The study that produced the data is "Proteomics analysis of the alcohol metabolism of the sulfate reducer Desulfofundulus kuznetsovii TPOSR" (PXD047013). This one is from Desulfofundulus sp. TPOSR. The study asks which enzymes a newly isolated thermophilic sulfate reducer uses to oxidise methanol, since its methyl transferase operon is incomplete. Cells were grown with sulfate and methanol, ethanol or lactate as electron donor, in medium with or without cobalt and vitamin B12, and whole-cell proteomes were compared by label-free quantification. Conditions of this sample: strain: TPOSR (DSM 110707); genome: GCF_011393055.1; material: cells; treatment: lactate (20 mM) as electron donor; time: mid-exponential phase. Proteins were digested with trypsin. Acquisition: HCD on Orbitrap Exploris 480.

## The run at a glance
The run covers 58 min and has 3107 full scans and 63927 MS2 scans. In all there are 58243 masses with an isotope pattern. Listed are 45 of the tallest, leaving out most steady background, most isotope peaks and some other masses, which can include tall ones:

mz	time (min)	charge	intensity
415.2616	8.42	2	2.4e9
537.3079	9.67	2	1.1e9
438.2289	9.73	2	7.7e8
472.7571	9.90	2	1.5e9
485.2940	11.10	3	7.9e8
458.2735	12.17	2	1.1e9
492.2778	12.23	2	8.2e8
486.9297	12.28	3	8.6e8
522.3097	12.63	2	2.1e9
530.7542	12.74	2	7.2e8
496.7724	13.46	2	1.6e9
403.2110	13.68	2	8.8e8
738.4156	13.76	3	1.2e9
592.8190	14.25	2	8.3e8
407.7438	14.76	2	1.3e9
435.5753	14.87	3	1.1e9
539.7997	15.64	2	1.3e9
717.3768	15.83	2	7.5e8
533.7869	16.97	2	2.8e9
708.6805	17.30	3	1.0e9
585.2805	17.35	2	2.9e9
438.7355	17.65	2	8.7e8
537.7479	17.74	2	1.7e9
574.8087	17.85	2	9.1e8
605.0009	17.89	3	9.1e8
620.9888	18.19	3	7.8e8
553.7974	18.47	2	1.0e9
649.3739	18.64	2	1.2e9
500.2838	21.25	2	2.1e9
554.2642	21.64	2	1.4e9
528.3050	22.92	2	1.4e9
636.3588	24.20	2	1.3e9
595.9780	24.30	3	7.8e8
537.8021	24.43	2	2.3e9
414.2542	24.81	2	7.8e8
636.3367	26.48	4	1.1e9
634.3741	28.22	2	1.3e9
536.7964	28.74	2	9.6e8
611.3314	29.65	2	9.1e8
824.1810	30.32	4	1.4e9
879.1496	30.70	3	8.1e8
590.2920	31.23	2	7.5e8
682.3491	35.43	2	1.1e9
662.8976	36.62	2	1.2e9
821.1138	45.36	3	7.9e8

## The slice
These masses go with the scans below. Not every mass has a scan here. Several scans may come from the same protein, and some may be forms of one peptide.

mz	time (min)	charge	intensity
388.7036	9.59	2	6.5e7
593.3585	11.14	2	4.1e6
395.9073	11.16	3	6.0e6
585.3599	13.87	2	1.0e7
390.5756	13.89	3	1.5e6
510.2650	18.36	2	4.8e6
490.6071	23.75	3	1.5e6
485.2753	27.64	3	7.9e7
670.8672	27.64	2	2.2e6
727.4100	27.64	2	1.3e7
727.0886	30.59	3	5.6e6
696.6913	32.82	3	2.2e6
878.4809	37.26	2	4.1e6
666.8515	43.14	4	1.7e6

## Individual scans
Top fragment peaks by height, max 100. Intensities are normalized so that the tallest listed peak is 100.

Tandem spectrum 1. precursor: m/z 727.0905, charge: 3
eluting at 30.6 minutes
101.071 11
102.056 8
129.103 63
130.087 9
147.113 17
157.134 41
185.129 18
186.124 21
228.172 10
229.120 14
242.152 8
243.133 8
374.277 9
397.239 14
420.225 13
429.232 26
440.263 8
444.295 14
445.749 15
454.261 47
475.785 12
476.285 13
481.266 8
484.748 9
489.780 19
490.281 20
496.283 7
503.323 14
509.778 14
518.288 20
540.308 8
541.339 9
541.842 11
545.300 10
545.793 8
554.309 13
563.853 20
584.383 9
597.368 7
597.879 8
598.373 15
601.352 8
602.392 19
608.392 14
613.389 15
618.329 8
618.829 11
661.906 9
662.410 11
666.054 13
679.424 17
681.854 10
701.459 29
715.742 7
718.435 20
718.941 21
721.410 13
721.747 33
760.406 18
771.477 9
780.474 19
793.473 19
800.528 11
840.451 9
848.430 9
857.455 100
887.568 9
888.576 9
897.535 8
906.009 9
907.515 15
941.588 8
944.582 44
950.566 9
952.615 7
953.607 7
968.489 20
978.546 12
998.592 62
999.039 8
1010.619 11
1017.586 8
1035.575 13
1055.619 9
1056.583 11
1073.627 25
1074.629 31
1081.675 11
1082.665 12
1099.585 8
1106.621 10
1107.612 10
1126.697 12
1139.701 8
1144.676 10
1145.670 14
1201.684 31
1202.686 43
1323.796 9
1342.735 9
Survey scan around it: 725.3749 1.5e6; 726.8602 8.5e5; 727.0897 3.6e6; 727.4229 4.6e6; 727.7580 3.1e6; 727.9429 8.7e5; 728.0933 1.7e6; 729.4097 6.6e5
What each peak is: y1 at 147.113, y3 at 420.225, y6 at 760.406, y7 at 857.455, y7²⁺ at 429.232, b2 at 185.129, b3 at 242.152, b9 at 952.615, b10 at 1081.675, b10²⁺ at 541.339, b11²⁺ at 597.879, b12²⁺ at 661.906, y1-H2O at 129.103, y1-NH3 at 130.087, y8-NH3 at 968.489, y8-NH3²⁺ at 484.748, y14-NH3²⁺ at 840.451, a2 at 157.134, parent-NH3³⁺ at 721.410, imm Q at 101.071, imm E at 102.056, b10²⁺ iso1 at 541.842, b12²⁺ iso1 at 662.410
ID: ALGKLDKLLEIQPPKDWSK
Match probability: 0.99
Likely interfering peptide: EVVKGGLLVDVGLR (2+, m/z 727.44): b2 at 229.120, y4 at 444.295, y7 at 771.477, y9 at 941.588, y11 at 1126.697

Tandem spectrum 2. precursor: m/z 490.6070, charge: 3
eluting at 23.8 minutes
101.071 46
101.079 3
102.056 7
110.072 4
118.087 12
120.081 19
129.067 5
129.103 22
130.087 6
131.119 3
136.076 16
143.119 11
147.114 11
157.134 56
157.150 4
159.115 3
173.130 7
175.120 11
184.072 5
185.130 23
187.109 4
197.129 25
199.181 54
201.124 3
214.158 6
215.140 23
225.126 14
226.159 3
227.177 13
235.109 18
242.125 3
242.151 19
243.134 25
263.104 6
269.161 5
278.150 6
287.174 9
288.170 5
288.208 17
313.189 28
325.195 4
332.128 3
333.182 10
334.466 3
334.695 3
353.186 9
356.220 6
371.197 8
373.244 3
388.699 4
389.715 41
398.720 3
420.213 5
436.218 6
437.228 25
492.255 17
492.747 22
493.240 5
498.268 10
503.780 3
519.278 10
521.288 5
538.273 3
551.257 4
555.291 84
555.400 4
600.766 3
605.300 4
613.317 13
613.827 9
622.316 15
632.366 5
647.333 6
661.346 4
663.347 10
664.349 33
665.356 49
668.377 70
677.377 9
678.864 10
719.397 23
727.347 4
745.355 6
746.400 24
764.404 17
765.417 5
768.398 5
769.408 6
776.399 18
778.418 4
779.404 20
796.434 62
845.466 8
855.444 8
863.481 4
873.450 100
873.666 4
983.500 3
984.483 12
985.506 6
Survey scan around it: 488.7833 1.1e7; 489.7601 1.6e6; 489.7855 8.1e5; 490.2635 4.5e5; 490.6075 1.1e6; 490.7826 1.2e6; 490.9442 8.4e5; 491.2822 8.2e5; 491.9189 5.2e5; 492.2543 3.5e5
What each peak is: y1 at 147.114, y3 at 436.218, y6 at 776.399, y6²⁺ at 388.699, y7 at 873.450, y7²⁺ at 437.228, y10²⁺ at 622.316, y11²⁺ at 678.864, b2 at 227.177, b3 at 356.220, y1-H2O at 129.103, y1-NH3 at 130.087, y7-H2O at 855.444, y8-H2O at 983.500, y8-NH3 at 984.483, y8-H2O²⁺ at 492.255, y8-NH3²⁺ at 492.747, y10-H2O²⁺ at 613.317, b6-NH3 at 677.377, a2 at 199.181, int. EIQ-H2O at 353.186, int. EIQ at 371.197, int. PPKDW[+15.9949]S at 727.347, imm Q at 101.071, imm E at 102.056
ID: LLEIQPPKDW[+15.9949]SK
Match probability: 0.70

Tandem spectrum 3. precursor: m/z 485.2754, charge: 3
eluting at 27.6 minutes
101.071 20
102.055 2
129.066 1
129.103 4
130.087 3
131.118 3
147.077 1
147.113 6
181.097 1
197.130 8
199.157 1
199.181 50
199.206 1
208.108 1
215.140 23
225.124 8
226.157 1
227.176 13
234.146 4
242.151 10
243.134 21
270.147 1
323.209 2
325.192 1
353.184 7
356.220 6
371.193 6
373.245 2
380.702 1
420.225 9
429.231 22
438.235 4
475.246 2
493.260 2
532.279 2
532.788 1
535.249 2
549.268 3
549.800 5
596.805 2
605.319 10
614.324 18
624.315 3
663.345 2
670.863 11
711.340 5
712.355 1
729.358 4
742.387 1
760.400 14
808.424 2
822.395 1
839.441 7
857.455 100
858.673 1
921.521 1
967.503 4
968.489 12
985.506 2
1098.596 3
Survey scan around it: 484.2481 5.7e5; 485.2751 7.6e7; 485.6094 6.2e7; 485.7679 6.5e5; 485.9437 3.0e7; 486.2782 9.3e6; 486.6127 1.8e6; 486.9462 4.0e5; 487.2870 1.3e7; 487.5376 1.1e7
Compared with scan 1, this peptide measures about 725.45 Da lighter. Shared peaks include that scan's y1, y3, y6, y7 and y7²⁺. Shifted by that mass: scan 1's b9 to 227.176 (b2 here), b10 to 356.220 (b3 here).
What each peak is: y1 at 147.113, y2 at 234.146, y3 at 420.225, y4 at 535.249, y5 at 663.345, y6 at 760.400, y6²⁺ at 380.702, y7 at 857.455, y7²⁺ at 429.231, y8 at 985.506, y8²⁺ at 493.260, y9 at 1098.596, y9²⁺ at 549.800, y10²⁺ at 614.324, y11²⁺ at 670.863, b2 at 227.176, b3 at 356.220, y1-H2O at 129.103, y1-NH3 at 130.087, y6-H2O at 742.387, y7-H2O at 839.441, y8-H2O at 967.503, y8-NH3 at 968.489, y10-H2O²⁺ at 605.319, a2 at 199.181, int. LE-CO at 215.140, int. LE-H2O at 225.124, int. PK at 226.157, int. IQ at 242.151, int. LE at 243.134, int. PPK at 323.209, int. EIQ-H2O at 353.184, int. EIQ at 371.193, int. PPKD at 438.235, int. PPKDW at 624.315, imm Q at 101.071, imm E at 102.055
ID: LLEIQPPKDWSK
Match probability: 0.99

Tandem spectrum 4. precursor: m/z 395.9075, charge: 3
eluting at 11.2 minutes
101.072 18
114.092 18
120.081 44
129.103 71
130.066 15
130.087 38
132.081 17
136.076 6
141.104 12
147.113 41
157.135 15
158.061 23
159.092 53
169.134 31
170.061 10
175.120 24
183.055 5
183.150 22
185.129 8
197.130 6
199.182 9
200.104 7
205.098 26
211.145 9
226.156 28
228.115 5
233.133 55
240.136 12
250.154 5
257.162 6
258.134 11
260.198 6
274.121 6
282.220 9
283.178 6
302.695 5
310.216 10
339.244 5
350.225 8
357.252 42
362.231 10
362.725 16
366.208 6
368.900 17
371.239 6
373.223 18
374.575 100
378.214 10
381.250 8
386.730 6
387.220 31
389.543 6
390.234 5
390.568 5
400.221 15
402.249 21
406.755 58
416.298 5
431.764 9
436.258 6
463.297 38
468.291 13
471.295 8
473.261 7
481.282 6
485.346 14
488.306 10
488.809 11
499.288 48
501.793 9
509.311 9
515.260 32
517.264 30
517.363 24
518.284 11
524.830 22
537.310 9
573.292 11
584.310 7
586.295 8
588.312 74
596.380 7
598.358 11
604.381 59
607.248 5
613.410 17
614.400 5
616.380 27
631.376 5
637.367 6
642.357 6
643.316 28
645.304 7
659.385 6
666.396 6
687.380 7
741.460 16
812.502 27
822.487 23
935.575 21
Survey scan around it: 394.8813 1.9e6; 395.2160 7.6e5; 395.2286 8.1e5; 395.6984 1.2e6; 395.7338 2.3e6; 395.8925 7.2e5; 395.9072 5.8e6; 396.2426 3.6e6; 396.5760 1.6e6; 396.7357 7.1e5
What each peak is: y1 at 147.113, y2 at 260.198, y3 at 357.252, y4 at 485.346, y5 at 613.410, y6 at 741.460, y6²⁺ at 371.239, y7 at 812.502, y7²⁺ at 406.755, y8²⁺ at 463.297, y1-H2O at 129.103, y1-NH3 at 130.087, y5-NH3 at 596.380, y6-NH3²⁺ at 362.725, b2-CH4SO at 197.130, b3-CH4SO at 310.216, b4-CH4SO at 381.250, b5-CH4SO at 509.311, b6-CH4SO at 637.367, a2 at 233.133, parent-CH4SO³⁺ at 374.575, parent-NH3³⁺ at 390.234, imm Q at 101.072, parent-NH3³⁺ iso1 at 390.568
ID: M[+15.9949]IIAQQKPIK
Match probability: 0.99
Likely interfering peptide: KAAEVVADQVR (3+, m/z 395.89): y1 at 175.120, b4 at 400.221, y3 at 402.249, b5 at 499.288, y5 at 588.312, b6 at 598.358, y6 at 687.380

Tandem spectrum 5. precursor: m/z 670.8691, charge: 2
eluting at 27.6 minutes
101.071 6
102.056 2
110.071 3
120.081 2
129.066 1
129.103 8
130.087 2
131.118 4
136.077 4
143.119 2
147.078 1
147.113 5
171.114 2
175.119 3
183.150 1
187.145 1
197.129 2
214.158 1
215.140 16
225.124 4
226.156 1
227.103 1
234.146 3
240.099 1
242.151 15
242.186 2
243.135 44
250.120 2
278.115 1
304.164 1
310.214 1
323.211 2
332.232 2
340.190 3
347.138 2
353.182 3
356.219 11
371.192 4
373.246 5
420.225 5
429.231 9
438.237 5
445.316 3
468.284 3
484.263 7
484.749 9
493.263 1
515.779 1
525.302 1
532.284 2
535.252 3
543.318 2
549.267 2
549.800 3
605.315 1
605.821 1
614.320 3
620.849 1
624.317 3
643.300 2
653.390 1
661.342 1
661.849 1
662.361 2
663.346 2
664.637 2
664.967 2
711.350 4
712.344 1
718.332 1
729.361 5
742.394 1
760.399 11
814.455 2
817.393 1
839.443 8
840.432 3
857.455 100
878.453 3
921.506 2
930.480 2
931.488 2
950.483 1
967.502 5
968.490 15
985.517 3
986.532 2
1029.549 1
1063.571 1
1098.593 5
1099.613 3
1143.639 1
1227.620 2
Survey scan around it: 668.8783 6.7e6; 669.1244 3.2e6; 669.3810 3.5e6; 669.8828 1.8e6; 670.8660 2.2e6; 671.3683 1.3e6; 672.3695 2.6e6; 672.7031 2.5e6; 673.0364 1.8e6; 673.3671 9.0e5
Compared with scan 3, the neutral mass is about 113.08 Da lighter. The two peak together, so the shorter may have broken off the longer in the ion source. The peaks in common include that scan's y6, y7, y7²⁺, y8, y8²⁺, y9, y9²⁺ and y10²⁺. Shifted by that mass: scan 3's b3 to 243.135 (b2 here).
What each peak is: y1 at 147.113, y2 at 234.146, y3 at 420.225, y4 at 535.252, y5 at 663.346, y6 at 760.399, y7 at 857.455, y7²⁺ at 429.231, y8 at 985.517, y8²⁺ at 493.263, y9 at 1098.593, y9²⁺ at 549.800, y10²⁺ at 614.320, b2 at 243.135, b3 at 356.219, b8 at 921.506, y1-H2O at 129.103, y1-NH3 at 130.087, y6-H2O at 742.394, y7-H2O at 839.443, y7-NH3 at 840.432, y8-H2O at 967.502, y8-NH3 at 968.490, y8-NH3²⁺ at 484.749, y10-H2O²⁺ at 605.315, b2-H2O at 225.124, a2 at 215.140, parent-NH3²⁺ at 662.361, int. PK at 226.156, int. IQ at 242.151, int. PPK at 323.211, int. EIQ-H2O at 353.182, int. EIQ at 371.192, int. PPKD at 438.237, int. PPKDW at 624.317, int. PPKDWS at 711.350, imm Q at 101.071, imm E at 102.056, y10-H2O²⁺ iso1 at 605.821
ID: LEIQPPKDWSK
Match probability: 0.99

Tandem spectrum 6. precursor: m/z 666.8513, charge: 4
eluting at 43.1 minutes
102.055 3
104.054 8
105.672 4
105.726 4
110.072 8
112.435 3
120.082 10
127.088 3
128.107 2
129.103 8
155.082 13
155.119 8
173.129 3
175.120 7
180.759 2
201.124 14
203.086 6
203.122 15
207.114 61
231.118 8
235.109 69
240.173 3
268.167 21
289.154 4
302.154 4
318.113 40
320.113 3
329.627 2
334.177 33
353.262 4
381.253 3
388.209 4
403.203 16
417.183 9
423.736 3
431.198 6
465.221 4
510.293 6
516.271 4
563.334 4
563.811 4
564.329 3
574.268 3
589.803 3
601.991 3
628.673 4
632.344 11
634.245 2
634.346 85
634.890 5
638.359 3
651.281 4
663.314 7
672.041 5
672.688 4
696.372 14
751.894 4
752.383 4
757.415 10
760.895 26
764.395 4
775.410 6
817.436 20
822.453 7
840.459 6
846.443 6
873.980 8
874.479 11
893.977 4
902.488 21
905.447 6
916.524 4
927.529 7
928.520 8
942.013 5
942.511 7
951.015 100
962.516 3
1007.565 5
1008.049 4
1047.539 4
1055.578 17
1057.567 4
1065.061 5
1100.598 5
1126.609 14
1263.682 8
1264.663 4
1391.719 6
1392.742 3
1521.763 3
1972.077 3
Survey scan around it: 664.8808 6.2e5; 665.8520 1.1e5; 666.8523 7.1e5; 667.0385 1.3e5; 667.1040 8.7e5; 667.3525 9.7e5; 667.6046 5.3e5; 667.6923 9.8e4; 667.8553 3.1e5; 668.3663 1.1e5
What each peak is: y1 at 175.120, y4 at 563.334, y6 at 757.415, y8 at 927.529, y10 at 1055.578, y11 at 1126.609, y11²⁺ at 563.811, y12 at 1263.682, y12²⁺ at 632.344, y14 at 1391.719, y14²⁺ at 696.372, y15²⁺ at 760.895, y16²⁺ at 817.436, y17²⁺ at 873.980, y18²⁺ at 902.488, y18³⁺ at 601.991, y19²⁺ at 951.015, y19³⁺ at 634.346, y20²⁺ at 1007.565, y20³⁺ at 672.041, y21²⁺ at 1065.061, y22²⁺ at 1100.598, b2 at 235.109, b3 at 334.177, b4 at 465.221, b6 at 651.281, y15-H2O²⁺ at 751.894, y15-NH3²⁺ at 752.383, y18-NH3²⁺ at 893.977, y19-H2O²⁺ at 942.013, y19-NH3²⁺ at 942.511, a2 at 207.114, int. PG-CO at 127.088, int. PG at 155.082, int. MA at 203.086, int. VM-CO at 203.122, int. VM at 231.118, int. IPG at 268.167, int. VMA at 302.154, int. MAD at 318.113, int. IPGL at 381.253, int. VMAD at 417.183, int. MADI at 431.198, int. PGLIE at 510.293, imm E at 102.055, imm M at 104.054, imm H at 110.072, imm F at 120.082, y17²⁺ iso1 at 874.479
ID: SFVMADIPGLIEGAHAGAGLGHQFLR
Match probability: 0.99

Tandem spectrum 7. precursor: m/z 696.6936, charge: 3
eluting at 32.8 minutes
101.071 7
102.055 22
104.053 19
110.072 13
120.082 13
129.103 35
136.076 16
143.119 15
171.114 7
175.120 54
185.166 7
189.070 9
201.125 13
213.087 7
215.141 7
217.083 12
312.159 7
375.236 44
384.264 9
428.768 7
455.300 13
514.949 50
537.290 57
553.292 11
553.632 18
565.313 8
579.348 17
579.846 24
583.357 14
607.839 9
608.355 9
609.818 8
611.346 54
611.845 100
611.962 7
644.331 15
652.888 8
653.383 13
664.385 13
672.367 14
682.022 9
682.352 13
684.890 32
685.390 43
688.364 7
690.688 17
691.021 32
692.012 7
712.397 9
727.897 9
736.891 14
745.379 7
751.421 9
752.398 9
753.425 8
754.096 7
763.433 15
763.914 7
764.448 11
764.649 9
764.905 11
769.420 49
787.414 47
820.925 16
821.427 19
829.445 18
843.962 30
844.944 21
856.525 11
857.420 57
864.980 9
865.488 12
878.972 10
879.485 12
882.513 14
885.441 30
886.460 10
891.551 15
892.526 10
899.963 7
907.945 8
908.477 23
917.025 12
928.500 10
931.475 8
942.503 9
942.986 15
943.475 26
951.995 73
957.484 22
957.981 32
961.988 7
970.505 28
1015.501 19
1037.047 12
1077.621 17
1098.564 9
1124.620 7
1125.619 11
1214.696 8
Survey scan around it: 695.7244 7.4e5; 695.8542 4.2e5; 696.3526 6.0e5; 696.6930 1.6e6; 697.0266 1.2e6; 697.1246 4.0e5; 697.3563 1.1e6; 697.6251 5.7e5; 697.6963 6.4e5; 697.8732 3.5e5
What each peak is: y1 at 175.120, y3 at 375.236, y10²⁺ at 537.290, y15²⁺ at 829.445, b2 at 189.070, b8 at 886.460, b9 at 1015.501, b16²⁺ at 857.420, b17²⁺ at 907.945, b18²⁺ at 957.484, y8-NH3 at 928.500, y13-NH3²⁺ at 727.897, y15-NH3²⁺ at 820.925, y16-NH3²⁺ at 885.441, y18-NH3²⁺ at 970.505, parent-H2O³⁺ at 690.688, parent-NH3³⁺ at 691.021, imm E at 102.055, imm M at 104.053, y15-NH3²⁺ iso1 at 821.427, b18²⁺ iso1 at 957.981
ID: MGLEDALREAGIREGDTVR
Match probability: 0.90

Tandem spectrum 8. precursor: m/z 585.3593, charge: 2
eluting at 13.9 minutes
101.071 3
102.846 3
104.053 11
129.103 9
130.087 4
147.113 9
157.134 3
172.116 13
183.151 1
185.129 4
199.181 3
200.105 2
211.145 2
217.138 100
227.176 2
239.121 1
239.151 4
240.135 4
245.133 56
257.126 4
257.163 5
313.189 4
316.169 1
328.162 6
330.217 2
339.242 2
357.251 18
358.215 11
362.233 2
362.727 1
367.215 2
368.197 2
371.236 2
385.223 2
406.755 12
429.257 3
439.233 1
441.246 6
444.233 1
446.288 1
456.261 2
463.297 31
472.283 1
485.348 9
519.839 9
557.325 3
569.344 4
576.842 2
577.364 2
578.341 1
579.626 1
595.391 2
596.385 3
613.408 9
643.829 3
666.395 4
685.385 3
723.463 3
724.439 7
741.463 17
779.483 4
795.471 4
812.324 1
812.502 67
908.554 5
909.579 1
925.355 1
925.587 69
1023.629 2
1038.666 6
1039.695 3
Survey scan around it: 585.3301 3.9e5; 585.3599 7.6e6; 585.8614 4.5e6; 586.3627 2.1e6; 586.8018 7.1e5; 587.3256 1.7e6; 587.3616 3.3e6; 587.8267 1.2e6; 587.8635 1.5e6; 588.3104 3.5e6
Relative to scan 4, this peptide measures about 16.00 Da lighter. The peaks in common include that scan's y3, y4, y5, y6, y6²⁺, y7, y7²⁺ and y8²⁺.
What each peak is: y1 at 147.113, y3 at 357.251, y4 at 485.348, y5 at 613.408, y6 at 741.463, y6²⁺ at 371.236, y7 at 812.502, y7²⁺ at 406.755, y8 at 925.587, y8²⁺ at 463.297, y9 at 1038.666, y9²⁺ at 519.839, b2 at 245.133, b3 at 358.215, b4 at 429.257, y1-H2O at 129.103, y1-NH3 at 130.087, y3-H2O at 339.242, y5-NH3 at 596.385, y6-NH3 at 724.439, y7-NH3 at 795.471, y8-NH3 at 908.554, a2 at 217.138, parent-NH3²⁺ at 576.842, int. IA-CO at 157.134, int. PI-CO at 183.151, int. IA at 185.129, int. II-CO at 199.181, int. AQ at 200.105, int. PI at 211.145, int. II at 227.176, int. QQ at 257.126, int. QK at 257.163, int. IAQ at 313.189, int. AQQ at 328.162, int. QQK at 385.223, int. IAQQ at 441.246, int. AQQK at 456.261, imm Q at 101.071, imm M at 104.053
ID: MIIAQQKPIK
Match probability: 0.99

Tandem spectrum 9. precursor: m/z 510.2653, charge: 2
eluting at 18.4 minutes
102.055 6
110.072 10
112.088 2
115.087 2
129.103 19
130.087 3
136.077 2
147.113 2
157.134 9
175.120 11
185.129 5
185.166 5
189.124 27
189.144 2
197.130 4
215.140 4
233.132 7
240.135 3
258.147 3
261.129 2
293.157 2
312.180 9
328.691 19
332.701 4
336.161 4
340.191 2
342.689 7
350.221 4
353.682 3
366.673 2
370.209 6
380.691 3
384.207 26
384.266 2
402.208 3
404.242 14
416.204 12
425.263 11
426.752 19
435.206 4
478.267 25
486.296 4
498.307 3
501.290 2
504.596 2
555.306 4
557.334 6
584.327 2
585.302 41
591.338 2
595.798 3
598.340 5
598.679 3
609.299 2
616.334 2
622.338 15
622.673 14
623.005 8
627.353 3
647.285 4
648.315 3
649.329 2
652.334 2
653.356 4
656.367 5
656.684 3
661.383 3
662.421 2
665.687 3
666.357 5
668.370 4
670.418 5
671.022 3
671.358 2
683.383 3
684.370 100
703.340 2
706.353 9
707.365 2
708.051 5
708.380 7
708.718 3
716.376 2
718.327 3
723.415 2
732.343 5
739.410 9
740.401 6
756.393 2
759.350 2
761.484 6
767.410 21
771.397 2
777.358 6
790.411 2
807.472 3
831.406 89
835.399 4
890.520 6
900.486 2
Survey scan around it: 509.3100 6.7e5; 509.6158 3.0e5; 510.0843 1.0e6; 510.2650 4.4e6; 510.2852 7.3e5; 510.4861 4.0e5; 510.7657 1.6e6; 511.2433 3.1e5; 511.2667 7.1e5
What each peak is: y2 at 189.124, y3 at 336.161, y7 at 835.399, b2 at 185.129, b5 at 585.302, b5²⁺ at 293.157, b6 at 684.370, b6²⁺ at 342.689, b7 at 831.406, b7²⁺ at 416.204, y7-CH4SO at 771.397, b6-H2O at 666.357, b7-CH4SO at 767.410, a2 at 157.134, parent-CH4SO²⁺ at 478.267, imm E at 102.055, imm R-NH3 at 112.088
ID: AIREDVM[+15.9949]IG
Match probability: 0.90

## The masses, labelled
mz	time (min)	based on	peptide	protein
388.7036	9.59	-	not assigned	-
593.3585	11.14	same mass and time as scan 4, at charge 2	M[+15.9949]IIAQQKPIK	Methylene-tetrahydrofolate reductase C terminal (A0A1M6DLW0)
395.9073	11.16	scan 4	M[+15.9949]IIAQQKPIK	Methylene-tetrahydrofolate reductase C terminal (A0A1M6DLW0)
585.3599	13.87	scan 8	MIIAQQKPIK	Methylene-tetrahydrofolate reductase C terminal (A0A1M6DLW0)
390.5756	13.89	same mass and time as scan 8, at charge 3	MIIAQQKPIK	Methylene-tetrahydrofolate reductase C terminal (A0A1M6DLW0)
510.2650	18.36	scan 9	AIREDVM[+15.9949]IG	Methylene-tetrahydrofolate reductase C terminal (A0A1M6DLW0)
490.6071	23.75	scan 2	LLEIQPPKDW[+15.9949]SK (uncertain)	Methylene-tetrahydrofolate reductase C terminal (A0A1M6DLW0), if the peptide is right
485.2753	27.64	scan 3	LLEIQPPKDWSK	Methylene-tetrahydrofolate reductase C terminal (A0A1M6DLW0)
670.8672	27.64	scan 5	LEIQPPKDWSK	Methylene-tetrahydrofolate reductase C terminal (A0A1M6DLW0)
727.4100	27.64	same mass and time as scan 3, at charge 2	LLEIQPPKDWSK	Methylene-tetrahydrofolate reductase C terminal (A0A1M6DLW0)
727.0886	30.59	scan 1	ALGKLDKLLEIQPPKDWSK	Methylene-tetrahydrofolate reductase C terminal (A0A1M6DLW0)
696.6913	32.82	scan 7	MGLEDALREAGIREGDTVR	obg
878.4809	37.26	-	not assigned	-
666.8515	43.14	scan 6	SFVMADIPGLIEGAHAGAGLGHQFLR	obg

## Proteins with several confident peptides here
- Scans 1, 3, 4, 5, 8 and 9: 5 peptides of Methylene-tetrahydrofolate reductase C terminal (SAMN02745219_00965, A0A1M6DLW0, Desulfofundulus thermosubterraneus). These scans cover residues 1-10, 188-206 and 215-223 of its 223 residues. Scan 2 may belong here too.
- Scans 6 and 7: 2 peptides of GTPase Obg (obg, A0A1M6FI30, Desulfofundulus thermosubterraneus). These scans cover residues 218-243 and 404-422 of its 432 residues.